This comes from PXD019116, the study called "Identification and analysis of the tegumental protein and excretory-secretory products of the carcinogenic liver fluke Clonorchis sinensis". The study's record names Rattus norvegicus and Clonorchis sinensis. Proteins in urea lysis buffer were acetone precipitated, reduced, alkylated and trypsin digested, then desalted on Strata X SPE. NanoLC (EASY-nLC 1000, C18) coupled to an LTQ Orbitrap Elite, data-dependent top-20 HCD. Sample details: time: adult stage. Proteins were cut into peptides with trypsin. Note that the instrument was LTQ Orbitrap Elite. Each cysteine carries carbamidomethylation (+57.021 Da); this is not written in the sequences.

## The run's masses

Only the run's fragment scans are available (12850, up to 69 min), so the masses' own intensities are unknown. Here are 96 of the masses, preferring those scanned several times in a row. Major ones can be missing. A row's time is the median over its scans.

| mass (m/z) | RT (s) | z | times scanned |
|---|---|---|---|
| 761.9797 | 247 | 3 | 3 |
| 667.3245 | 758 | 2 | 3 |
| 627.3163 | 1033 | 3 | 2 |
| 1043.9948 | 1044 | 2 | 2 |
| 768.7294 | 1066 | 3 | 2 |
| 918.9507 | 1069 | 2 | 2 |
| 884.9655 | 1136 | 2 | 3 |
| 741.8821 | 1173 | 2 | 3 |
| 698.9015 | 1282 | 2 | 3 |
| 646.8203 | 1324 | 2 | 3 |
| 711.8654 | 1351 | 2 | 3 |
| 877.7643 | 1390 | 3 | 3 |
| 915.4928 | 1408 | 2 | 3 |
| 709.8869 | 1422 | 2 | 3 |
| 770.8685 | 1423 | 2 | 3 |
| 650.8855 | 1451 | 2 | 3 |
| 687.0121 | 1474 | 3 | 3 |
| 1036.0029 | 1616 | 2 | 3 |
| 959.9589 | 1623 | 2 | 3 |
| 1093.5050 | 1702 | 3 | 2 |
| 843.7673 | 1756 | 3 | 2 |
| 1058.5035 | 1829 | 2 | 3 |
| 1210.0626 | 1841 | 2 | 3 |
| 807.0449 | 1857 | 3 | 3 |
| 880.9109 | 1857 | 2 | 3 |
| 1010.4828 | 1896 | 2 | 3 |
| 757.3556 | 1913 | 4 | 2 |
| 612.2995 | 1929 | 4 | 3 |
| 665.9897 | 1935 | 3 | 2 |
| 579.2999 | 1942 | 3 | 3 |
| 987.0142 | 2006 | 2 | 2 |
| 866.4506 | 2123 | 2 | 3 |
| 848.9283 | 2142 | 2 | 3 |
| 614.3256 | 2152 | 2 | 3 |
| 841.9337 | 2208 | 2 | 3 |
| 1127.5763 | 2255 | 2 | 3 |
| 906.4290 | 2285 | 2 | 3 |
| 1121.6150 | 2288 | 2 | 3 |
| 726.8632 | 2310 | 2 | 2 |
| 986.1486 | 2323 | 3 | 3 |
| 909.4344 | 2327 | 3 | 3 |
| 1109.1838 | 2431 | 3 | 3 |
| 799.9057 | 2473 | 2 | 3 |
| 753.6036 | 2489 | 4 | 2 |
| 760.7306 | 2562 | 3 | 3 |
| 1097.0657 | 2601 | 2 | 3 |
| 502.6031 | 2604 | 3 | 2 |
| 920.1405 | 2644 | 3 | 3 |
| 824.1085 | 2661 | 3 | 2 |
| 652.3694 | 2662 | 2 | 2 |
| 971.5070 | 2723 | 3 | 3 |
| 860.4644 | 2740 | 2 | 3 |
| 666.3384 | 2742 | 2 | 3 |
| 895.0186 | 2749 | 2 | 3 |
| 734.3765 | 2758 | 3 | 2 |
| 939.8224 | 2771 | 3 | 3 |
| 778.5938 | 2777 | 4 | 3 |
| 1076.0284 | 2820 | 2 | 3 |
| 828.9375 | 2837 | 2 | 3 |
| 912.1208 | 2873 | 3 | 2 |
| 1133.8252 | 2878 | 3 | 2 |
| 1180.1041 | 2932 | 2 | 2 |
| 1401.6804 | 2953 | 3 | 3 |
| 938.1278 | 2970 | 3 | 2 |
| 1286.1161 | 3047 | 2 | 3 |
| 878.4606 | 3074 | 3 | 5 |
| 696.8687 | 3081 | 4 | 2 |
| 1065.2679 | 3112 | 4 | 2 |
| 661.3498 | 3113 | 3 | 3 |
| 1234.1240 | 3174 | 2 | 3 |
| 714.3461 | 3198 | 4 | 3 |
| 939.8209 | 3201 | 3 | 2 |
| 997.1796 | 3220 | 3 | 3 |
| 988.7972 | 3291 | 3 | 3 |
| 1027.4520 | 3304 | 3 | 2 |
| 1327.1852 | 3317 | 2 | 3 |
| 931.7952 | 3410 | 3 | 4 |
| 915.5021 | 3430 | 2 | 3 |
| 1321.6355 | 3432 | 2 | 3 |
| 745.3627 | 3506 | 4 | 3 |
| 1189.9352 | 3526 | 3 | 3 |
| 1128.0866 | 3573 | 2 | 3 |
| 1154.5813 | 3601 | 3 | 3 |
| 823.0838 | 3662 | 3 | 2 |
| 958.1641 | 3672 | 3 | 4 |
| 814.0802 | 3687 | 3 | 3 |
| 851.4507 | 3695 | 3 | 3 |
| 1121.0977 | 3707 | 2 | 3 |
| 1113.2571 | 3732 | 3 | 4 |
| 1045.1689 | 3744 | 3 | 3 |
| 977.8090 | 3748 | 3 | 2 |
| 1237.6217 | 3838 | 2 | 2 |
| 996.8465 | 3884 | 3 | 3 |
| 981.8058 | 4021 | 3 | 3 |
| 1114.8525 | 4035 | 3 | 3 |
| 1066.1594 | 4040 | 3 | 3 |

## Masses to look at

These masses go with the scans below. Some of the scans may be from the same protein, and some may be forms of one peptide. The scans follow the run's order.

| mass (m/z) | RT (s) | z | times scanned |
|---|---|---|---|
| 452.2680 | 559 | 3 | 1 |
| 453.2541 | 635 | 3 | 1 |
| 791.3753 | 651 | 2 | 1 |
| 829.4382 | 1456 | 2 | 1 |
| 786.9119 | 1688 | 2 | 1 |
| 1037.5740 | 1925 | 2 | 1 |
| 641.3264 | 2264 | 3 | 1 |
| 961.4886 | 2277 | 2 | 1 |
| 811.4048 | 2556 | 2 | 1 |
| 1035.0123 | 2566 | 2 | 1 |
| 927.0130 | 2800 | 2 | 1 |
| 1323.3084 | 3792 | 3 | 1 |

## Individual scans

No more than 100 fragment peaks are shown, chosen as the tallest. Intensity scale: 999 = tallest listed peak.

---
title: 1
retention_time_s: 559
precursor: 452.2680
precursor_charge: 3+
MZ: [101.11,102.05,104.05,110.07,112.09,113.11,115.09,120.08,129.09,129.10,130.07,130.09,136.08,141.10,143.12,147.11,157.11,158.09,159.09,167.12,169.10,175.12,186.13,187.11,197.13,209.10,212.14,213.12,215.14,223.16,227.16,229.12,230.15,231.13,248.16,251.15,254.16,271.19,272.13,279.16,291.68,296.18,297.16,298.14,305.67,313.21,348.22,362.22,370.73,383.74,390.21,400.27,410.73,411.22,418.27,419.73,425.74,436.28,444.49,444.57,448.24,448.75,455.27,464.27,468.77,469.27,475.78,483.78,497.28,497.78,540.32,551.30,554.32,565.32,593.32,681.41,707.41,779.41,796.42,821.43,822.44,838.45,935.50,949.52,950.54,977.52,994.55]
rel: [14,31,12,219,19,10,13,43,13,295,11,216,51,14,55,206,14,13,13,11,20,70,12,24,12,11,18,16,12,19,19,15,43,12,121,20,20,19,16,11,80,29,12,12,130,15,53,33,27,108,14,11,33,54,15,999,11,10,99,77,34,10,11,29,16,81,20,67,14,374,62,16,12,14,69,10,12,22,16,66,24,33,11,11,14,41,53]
Match: RRPAEIDVGITK 0.99
Source protein: Anoctamin (CLF_100151, G7Y2S8)
What each peak is: 101.11 Imm-K, 102.05 Imm-E, 112.09 Imm-R-17, 129.10 y1-18, 130.09 y1-17, 141.10 internal PA-28, 147.11 y1, 157.11 b2^2, 169.10 internal PA, 197.13 internal IT-18, 215.14 internal IT, 229.12 internal ID, 230.15 y2-18, 231.13 y2-17, 248.16 y2, 254.16 internal RP, 272.13 internal DVG, 296.18 b2-17, 297.16 b5-17^2, 305.67 b5^2, 313.21 b2, 362.22 b6^2, 410.73 b7-18^2, 411.22 b7-17^2, 418.27 y4, 419.73 b7^2, 464.27 b4-17, 469.27 b8^2, 497.78 b9^2, 554.32 b10^2, 593.32 b5-17, 821.43 b7-17, 838.45 b7, 977.52 b9-17, 994.55 b9

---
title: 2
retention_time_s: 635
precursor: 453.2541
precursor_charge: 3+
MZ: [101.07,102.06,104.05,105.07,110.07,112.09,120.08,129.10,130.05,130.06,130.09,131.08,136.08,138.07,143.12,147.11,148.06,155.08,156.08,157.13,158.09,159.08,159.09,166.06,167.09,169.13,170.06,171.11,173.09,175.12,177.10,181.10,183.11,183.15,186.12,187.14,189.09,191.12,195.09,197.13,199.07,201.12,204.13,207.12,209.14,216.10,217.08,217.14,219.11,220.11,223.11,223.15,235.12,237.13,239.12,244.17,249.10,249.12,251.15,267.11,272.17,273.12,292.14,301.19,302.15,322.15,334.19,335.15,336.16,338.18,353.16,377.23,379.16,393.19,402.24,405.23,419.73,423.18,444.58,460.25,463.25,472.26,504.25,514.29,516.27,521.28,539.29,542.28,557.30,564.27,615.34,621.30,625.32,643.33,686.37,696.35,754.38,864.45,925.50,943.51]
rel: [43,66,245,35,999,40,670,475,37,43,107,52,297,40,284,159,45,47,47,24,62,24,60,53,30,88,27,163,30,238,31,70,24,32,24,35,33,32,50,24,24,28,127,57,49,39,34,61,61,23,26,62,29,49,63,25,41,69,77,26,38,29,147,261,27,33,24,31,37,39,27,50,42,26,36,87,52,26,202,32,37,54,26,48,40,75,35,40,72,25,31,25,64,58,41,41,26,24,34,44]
Match: IGIMPGHIHTPGK 0.95
Source protein: Succinate--CoA ligase [ADP/GDP-forming] subunit alpha, mitochondrial (CLF_103101, G7Y935)
What each peak is: 104.05 Imm-M, 110.07 Imm-H, 129.10 y1-18, 130.09 y1-17, 143.12 a2, 147.11 y1, 171.11 b2, 186.12 y2-18, 204.13 y2, 292.14 internal PGH, 301.19 y3, 336.16 internal HTP, 393.19 internal HTPG, 402.24 y4, 405.23 internal PGHI, 423.18 internal MPGH, 463.25 y9-18^2, 472.26 y9^2, 521.28 y5-18, 539.29 y5, 643.33 internal PGHIHT, 925.50 y9-18, 943.51 y9

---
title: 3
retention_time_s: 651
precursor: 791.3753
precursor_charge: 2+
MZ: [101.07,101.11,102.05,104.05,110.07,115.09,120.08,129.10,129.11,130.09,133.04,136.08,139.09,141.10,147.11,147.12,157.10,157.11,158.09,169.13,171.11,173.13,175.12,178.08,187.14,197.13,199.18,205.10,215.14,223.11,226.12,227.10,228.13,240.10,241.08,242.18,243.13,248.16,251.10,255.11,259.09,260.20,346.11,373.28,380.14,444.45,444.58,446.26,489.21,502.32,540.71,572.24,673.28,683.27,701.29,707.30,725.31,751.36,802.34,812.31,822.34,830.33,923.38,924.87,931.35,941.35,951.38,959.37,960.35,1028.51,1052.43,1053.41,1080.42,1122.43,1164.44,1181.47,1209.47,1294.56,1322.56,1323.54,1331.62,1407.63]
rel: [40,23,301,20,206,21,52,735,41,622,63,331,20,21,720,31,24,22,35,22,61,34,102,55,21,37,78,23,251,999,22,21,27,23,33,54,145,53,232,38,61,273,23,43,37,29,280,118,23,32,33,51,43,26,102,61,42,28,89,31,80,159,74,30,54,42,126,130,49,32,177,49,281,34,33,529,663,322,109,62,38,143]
Match: SYEGNRDEEELLK 0.99
Source protein: Protein disulfide-isomerase (CSKR_204104, A0A8T1MAZ0)
What each peak is: 101.11 Imm-K, 102.05 Imm-E, 129.10 y1-18, 130.09 y1-17, 136.08 Imm-Y, 147.11 y1, 215.14 internal EL-28, 223.11 a2, 241.08 internal EE-18, 242.18 y2-18, 243.13 internal EL, 251.10 b2, 259.09 internal EE, 260.20 y2, 373.28 y3, 380.14 b3, 502.32 y4, 540.71 b9^2, 707.30 b6, 822.34 b7, 923.38 a8, 951.38 b8, 1052.43 a9, 1080.42 b9, 1181.47 a10, 1209.47 b10, 1294.56 a11, 1322.56 b11, 1331.62 y11

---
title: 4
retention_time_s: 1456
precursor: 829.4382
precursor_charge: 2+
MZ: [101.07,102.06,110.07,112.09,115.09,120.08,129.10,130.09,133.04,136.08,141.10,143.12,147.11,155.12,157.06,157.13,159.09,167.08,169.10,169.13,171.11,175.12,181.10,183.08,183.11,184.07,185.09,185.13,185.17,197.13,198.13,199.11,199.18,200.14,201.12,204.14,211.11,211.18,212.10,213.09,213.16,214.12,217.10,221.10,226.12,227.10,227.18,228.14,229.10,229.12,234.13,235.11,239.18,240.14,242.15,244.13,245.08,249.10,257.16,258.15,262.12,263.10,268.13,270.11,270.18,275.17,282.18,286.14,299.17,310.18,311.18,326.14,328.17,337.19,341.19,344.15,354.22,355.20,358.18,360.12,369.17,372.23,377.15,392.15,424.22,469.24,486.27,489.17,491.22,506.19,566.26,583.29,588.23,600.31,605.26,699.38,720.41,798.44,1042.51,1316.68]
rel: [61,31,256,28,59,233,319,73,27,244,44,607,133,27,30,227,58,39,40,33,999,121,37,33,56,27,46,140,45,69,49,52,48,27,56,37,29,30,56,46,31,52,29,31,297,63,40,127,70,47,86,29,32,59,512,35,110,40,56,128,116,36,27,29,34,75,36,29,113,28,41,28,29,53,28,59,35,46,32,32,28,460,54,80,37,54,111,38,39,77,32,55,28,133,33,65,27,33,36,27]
Match: AVALNFDEVVNNPQK 0.99
Source protein: Protein disulfide-isomerase (CSKR_204104, A0A8T1MAZ0)
What each peak is: 101.07 Imm-Q, 102.06 Imm-E, 120.08 Imm-F, 129.10 y1-18, 130.09 y1-17, 143.12 a2, 147.11 y1, 157.13 internal AL-28, 171.11 b2, 185.13 internal AL, 198.13 internal PQ-28, 200.14 internal LN-28, 201.12 internal EV-28, 211.11 internal EV-18, 212.10 internal NP, 214.12 internal VN, 226.12 internal PQ, 228.14 internal LN, 229.10 internal NN, 229.12 internal EV, 234.13 internal NF-28, 235.11 internal FD-28, 242.15 b3, 245.08 internal DE, 257.16 y2-18, 258.15 y2-17, 262.12 internal NF, 263.10 internal FD, 275.17 y2, 299.17 internal ALN, 328.17 internal VNN, 344.15 internal DEV, 354.22 y3-18, 355.20 y3-17, 372.23 y3, 377.15 internal NFD, 392.15 internal FDE, 469.24 y4-17, 486.27 y4, 491.22 internal FDEV, 506.19 internal NFDE, 583.29 y5-17, 600.31 y5, 699.38 y6, 798.44 y7

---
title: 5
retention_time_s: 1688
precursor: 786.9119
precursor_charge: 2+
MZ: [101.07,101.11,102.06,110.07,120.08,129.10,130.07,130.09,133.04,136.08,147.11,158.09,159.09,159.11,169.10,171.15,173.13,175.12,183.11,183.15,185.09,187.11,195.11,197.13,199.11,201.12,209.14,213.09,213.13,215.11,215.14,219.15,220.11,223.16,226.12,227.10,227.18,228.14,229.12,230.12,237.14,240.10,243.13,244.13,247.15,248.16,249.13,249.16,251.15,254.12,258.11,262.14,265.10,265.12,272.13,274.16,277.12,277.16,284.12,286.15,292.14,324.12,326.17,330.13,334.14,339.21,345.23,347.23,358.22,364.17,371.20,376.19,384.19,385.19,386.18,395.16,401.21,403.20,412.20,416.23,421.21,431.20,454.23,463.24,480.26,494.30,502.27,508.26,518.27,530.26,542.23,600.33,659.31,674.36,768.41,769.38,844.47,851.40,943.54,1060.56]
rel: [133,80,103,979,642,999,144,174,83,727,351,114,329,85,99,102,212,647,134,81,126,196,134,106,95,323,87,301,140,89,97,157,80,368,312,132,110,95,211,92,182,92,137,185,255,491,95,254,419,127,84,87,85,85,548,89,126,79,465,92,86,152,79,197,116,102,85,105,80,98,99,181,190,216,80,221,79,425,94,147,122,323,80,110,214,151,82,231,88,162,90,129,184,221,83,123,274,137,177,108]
Match: KYEPDAFVEFVTK 0.85; alternatively anything else 0.15
Source protein: Protein disulfide-isomerase (CSKR_204104, A0A8T1MAZ0)
What each peak is: 101.11 a1, 102.06 Imm-E, 120.08 Imm-F, 129.10 y1-18, 130.09 y1-17, 136.08 Imm-Y, 147.11 y1, 248.16 y2, 274.16 b2-18, 347.23 y3, 403.20 b3-18, 421.21 b3, 494.30 y4, 518.27 b4, 851.40 b7

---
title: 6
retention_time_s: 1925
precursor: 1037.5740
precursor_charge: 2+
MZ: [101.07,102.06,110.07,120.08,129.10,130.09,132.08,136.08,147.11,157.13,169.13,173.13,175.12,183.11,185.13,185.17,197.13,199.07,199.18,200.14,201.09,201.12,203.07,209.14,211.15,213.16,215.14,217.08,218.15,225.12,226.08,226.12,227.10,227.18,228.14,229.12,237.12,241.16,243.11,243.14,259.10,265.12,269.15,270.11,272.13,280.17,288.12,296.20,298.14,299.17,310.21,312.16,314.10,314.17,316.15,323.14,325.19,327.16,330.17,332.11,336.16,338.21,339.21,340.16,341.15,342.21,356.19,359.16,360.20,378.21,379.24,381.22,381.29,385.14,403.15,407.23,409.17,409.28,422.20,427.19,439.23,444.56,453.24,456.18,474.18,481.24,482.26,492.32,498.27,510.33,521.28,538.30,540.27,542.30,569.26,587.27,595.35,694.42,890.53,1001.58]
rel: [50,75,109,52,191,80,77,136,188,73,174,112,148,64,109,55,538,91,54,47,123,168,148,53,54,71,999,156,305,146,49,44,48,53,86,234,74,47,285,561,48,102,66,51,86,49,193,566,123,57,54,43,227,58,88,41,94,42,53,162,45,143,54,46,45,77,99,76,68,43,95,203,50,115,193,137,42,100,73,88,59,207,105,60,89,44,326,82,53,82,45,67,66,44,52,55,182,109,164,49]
Match: ELLDSEAALNQPVVITYAK 0.90
Source protein: Protein disulfide-isomerase (CSKR_204104, A0A8T1MAZ0)
What each peak is: 101.07 Imm-Q, 102.06 a1, 129.10 y1-18, 130.09 y1-17, 136.08 Imm-Y, 147.11 y1, 200.14 y2-18, 201.12 y2-17, 215.14 a2, 218.15 y2, 225.12 b2-18, 243.14 b2, 270.11 internal SEA-18, 272.13 internal EAA, 288.12 internal SEA, 296.20 internal PVV, 298.14 internal LDS-18, 299.17 internal ALN, 314.10 internal DSE-18, 316.15 internal LDS, 325.19 internal QPV, 332.11 internal DSE, 338.21 b3-18, 340.16 internal NQP, 342.21 internal LLD, 359.16 internal SEAA, 360.20 internal ITY-18, 378.21 internal ITY, 381.22 y3, 403.15 internal DSEA, 409.28 internal PVVI, 439.23 internal NQPV, 453.24 b4-18, 482.26 y4, 510.33 internal PVVIT, 540.27 b5-18, 595.35 y5, 694.42 y6, 890.53 y8, 1001.58 y9-17

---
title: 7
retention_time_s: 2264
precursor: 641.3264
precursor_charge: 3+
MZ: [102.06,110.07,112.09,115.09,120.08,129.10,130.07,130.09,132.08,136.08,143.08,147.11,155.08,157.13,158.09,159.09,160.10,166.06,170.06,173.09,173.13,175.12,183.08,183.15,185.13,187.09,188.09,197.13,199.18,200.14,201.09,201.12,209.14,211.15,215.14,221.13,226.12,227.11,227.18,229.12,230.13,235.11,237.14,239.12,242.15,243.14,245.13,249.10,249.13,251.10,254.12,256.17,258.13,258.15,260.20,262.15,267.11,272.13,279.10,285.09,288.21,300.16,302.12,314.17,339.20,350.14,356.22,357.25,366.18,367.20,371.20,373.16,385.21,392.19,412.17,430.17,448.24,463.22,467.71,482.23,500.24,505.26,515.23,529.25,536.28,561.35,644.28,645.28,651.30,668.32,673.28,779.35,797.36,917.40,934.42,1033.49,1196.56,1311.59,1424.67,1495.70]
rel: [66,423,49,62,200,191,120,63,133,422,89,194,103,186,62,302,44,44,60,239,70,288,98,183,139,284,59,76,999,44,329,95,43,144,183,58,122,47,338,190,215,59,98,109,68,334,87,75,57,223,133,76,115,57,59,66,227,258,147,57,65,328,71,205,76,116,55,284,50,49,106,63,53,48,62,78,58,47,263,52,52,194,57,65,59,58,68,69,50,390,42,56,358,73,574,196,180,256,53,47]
Match: ILEAALDYVHEYGWSR 0.99
Source protein: Ubiquinone biosynthesis protein (CSKR_113853, A0A8T1M7S6)
What each peak is: 102.06 Imm-E, 110.07 Imm-H, 112.09 Imm-R-17, 115.09 internal AA-28, 136.08 Imm-Y, 143.08 internal AA, 157.13 internal AL-28, 158.09 y1-17, 159.09 Imm-W, 160.10 Imm-W M+1, 173.09 internal EA-28, 175.12 y1, 183.08 internal EA-18, 185.13 internal AL, 199.18 a2, 201.09 internal EA, 201.12 internal LD-28, 215.14 internal LE-28, 227.18 b2, 229.12 internal LD, 237.14 internal VH, 239.12 internal HE-28, 243.14 internal LE, 245.13 y2-17, 249.10 internal HE-18, 251.10 internal DY-28, 254.12 internal EAA-18, 256.17 internal AAL, 262.15 y2, 267.11 internal HE, 272.13 internal EAA, 279.10 internal DY, 300.16 internal ALD, 314.17 internal LEA, 350.14 internal EYG, 356.22 b3, 366.18 internal VHE, 371.20 internal AALD, 385.21 internal LEAA, 412.17 internal HEY-18, 430.17 internal HEY, 448.24 y3, 463.22 internal ALDY, 467.71 y7^2, 505.26 y4, 529.25 internal YVHE, 651.30 y5-17, 668.32 y5, 779.35 y6-18, 797.36 y6, 917.40 y7-17, 934.42 y7, 1033.49 y8, 1196.56 y9, 1311.59 y10, 1424.67 y11, 1495.70 y12

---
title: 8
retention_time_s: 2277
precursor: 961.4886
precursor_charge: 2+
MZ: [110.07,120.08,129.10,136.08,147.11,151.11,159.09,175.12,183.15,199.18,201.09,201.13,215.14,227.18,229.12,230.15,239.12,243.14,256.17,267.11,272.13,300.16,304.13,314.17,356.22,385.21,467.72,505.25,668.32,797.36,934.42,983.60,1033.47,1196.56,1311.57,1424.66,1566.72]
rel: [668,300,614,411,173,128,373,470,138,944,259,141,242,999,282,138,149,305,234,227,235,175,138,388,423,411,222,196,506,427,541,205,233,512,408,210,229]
The same neutral mass as scan 7, at another charge and at about the same time. Shared peaks include that scan's y4, y5, y6, y7, y8, y9, y10 and y11.
Match: ILEAALDYVHEYGWSR 0.99
Source protein: Ubiquinone biosynthesis protein (CSKR_113853, A0A8T1M7S6)
What each peak is: 110.07 Imm-H, 136.08 Imm-Y, 159.09 Imm-W, 175.12 y1, 199.18 a2, 201.09 internal EA, 215.14 internal LE-28, 227.18 b2, 239.12 internal HE-28, 243.14 internal LE, 256.17 internal AAL, 267.11 internal HE, 272.13 internal EAA, 300.16 internal ALD, 314.17 internal LEA, 356.22 b3, 385.21 internal LEAA, 505.25 y4, 668.32 y5, 797.36 y6, 934.42 y7, 1033.47 y8, 1196.56 y9, 1311.57 y10, 1424.66 y11, 1566.72 y13

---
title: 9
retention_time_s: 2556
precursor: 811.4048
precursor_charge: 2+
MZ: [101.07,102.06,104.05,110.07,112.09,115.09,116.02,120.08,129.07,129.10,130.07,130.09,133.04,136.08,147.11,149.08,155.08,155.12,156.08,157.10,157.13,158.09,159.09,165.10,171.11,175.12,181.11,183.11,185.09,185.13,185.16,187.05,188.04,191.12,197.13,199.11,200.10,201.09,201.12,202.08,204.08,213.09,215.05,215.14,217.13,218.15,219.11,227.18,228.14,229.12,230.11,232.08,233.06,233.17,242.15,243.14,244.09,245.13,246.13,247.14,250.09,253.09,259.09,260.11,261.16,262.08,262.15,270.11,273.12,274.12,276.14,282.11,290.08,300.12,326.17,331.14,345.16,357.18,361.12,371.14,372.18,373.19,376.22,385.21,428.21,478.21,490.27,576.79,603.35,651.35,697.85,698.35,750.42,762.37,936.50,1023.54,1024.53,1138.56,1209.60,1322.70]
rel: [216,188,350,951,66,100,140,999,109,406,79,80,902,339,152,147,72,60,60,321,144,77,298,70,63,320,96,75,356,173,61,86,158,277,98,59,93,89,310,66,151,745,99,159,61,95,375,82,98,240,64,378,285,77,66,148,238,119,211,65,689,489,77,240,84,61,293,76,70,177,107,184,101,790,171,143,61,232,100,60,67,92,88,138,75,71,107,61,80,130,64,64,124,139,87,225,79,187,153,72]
Match: SPDLADSWVFLESR 0.99
Source protein: Ubiquinone biosynthesis protein (CSKR_113853, A0A8T1M7S6)
What each peak is: 102.06 Imm-E, 112.09 Imm-R-17, 120.08 Imm-F, 157.10 a2, 158.09 y1-17, 159.09 Imm-W, 175.12 y1, 185.09 b2, 245.13 y2-17, 262.15 y2, 282.11 b3-18, 300.12 b3, 326.17 internal PDL, 373.19 y3-18, 651.35 y5, 750.42 y6, 936.50 y7, 1023.54 y8, 1138.56 y9, 1209.60 y10, 1322.70 y11

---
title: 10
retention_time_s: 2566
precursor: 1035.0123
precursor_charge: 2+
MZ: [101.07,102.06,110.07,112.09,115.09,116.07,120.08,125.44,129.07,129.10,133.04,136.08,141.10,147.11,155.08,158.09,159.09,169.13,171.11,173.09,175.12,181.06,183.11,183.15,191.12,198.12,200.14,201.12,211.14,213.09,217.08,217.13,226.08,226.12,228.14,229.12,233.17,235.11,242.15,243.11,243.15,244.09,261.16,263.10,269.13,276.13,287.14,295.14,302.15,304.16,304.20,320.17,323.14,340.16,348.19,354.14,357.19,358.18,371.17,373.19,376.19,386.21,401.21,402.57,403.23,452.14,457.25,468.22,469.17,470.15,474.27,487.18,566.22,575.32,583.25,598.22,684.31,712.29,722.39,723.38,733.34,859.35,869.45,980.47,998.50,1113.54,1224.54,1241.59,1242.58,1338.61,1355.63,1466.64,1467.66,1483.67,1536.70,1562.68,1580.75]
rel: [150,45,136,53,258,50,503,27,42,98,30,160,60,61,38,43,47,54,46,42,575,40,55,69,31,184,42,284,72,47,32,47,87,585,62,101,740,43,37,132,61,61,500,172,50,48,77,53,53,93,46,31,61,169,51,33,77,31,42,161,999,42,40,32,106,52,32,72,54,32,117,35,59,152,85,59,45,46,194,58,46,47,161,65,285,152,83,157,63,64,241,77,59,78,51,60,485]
Match: LFDIPQNQDEFFTAVER 0.99
Source protein: Anoctamin (CLF_100151, G7Y2S8)
What each peak is: 101.07 Imm-Q, 102.06 Imm-E, 112.09 Imm-R-17, 120.08 Imm-F, 155.08 internal TA-18, 158.09 y1-17, 171.11 internal AV, 173.09 internal TA, 175.12 y1, 183.15 internal IP-28, 198.12 internal PQ-28, 201.12 internal DI-28, 211.14 internal IP, 226.12 internal PQ, 229.12 internal DI, 233.17 a2, 235.11 internal FD-28, 243.11 internal QN, 243.15 b2-18, 244.09 internal QD, 261.16 b2, 263.10 internal FD, 287.14 y2-17, 295.14 internal FF, 302.15 internal FTA-18, 304.16 y2, 320.17 internal FTA, 340.16 internal PQN, 348.19 a3, 358.18 b3-18, 371.17 internal QNQ, 376.19 b3, 386.21 y3-17, 403.23 y3, 457.25 y4-17, 468.22 internal PQNQ, 474.27 y4, 575.32 y5, 583.25 internal PQNQD, 712.29 internal PQNQDE, 722.39 y6, 733.34 y12-18^2, 869.45 y7, 980.47 y8-18, 998.50 y8, 1113.54 y9, 1241.59 y10, 1338.61 y11-17, 1355.63 y11, 1466.64 y12-17, 1483.67 y12, 1580.75 y13

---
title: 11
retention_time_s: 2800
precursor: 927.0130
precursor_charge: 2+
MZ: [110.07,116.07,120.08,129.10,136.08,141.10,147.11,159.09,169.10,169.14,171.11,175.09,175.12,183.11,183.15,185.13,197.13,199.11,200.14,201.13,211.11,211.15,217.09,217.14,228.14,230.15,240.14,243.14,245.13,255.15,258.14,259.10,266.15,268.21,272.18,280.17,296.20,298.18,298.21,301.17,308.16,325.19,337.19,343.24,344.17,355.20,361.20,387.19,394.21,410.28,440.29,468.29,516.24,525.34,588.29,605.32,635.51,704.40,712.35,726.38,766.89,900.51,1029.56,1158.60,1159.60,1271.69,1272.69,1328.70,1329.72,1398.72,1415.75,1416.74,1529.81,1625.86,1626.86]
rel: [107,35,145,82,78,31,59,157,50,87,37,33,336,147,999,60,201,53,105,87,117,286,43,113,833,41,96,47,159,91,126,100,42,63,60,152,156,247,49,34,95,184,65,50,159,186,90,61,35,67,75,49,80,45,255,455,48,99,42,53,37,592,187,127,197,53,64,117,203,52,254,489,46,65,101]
Match: LNPISGLEEPVVPFWR 0.99
Source protein: Anoctamin (CLF_100151, G7Y2S8)
What each peak is: 120.08 Imm-F, 159.09 Imm-W, 169.14 internal PV-28, 171.11 internal GL, 175.12 y1, 183.11 internal IS-18, 183.15 internal PI-28, 197.13 internal PV, 200.14 a2, 201.13 internal IS, 211.11 b2-17, 211.15 internal PI, 217.14 internal PF-28, 228.14 b2, 240.14 internal ISG-18, 243.14 internal LE, 245.13 internal PF, 258.14 internal ISG, 280.17 internal PIS-18, 296.20 internal PVV, 298.18 internal PIS, 308.16 b3-17, 325.19 b3, 344.17 y2-17, 355.20 internal PISG, 361.20 y2, 387.19 internal SGLE, 588.29 y4-17, 605.32 y4, 704.40 y5, 900.51 y7, 1029.56 y8, 1158.60 y9, 1271.69 y10, 1272.69 y10 M+1, 1328.70 y11, 1398.72 y12-17, 1415.75 y12, 1625.86 y14, 1626.86 y14 M+1

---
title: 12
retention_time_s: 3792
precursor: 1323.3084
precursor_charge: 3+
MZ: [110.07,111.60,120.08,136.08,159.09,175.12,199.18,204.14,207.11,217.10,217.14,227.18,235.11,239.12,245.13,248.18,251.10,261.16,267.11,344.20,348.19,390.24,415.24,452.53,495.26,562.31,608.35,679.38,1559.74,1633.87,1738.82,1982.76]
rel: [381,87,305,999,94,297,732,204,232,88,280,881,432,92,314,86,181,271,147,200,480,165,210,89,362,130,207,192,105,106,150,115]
Match: LIYAYSYSADFSHELADLGHESAEEFPFVAIFSGGK 0.60; alternatively anything else 0.40
Source protein: Protein disulfide-isomerase (CSKR_204104, A0A8T1MAZ0), if the peptide is right
What each peak is: 110.07 Imm-H, 120.08 Imm-F, 136.08 Imm-Y, 199.18 a2, 204.14 y2, 207.11 internal YA-28, 217.14 internal FP-28, 227.18 b2, 235.11 internal YA, 239.12 internal HE-28, 245.13 internal FP, 251.10 internal YS, 261.16 y3, 267.11 internal HE, 344.20 internal PFV, 348.19 y4, 390.24 b3, 415.24 internal PFVA, 495.26 y5, 608.35 y6, 679.38 y7

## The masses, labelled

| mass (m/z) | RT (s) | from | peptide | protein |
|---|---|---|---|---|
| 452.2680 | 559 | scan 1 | RRPAEIDVGITK | Anoctamin (G7Y2S8) |
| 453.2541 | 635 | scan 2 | IGIMPGHIHTPGK | Succinate--CoA ligase [ADP/GDP-forming] subunit alpha, mitochondrial (G7Y935) |
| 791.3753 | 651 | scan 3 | SYEGNRDEEELLK | Protein disulfide-isomerase (A0A8T1MAZ0) |
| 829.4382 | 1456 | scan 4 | AVALNFDEVVNNPQK | Protein disulfide-isomerase (A0A8T1MAZ0) |
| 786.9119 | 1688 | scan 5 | KYEPDAFVEFVTK | Protein disulfide-isomerase (A0A8T1MAZ0) |
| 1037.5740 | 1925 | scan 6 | ELLDSEAALNQPVVITYAK | Protein disulfide-isomerase (A0A8T1MAZ0) |
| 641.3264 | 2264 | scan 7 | ILEAALDYVHEYGWSR | Ubiquinone biosynthesis protein (A0A8T1M7S6) |
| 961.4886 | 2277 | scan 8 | ILEAALDYVHEYGWSR | Ubiquinone biosynthesis protein (A0A8T1M7S6) |
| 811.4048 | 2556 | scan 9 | SPDLADSWVFLESR | Ubiquinone biosynthesis protein (A0A8T1M7S6) |
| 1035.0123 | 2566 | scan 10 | LFDIPQNQDEFFTAVER | Anoctamin (G7Y2S8) |
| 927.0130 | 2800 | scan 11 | LNPISGLEEPVVPFWR | Anoctamin (G7Y2S8) |
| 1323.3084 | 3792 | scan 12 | LIYAYSYSADFSHELADLGHESAEEFPFVAIFSGGK (uncertain) | Protein disulfide-isomerase (A0A8T1MAZ0), if the peptide is right |

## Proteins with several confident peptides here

- Scans 1, 10 and 11: 3 peptides of Anoctamin (CLF_100151, G7Y2S8). These scans cover residues 1019-1035, 1072-1083 and 1281-1296 of its 1925 residues.
- Scans 3, 4, 5 and 6: 4 peptides of Protein disulfide-isomerase (CSKR_204104, A0A8T1MAZ0). These scans cover residues 140-158, 332-344, 370-384 and 455-467 of its 491 residues. Scan 12 may belong here too.
- Scans 7, 8 and 9: 2 peptides of Ubiquinone biosynthesis protein (CSKR_113853, A0A8T1M7S6). These scans cover residues 67-82 and 240-253 of its 309 residues.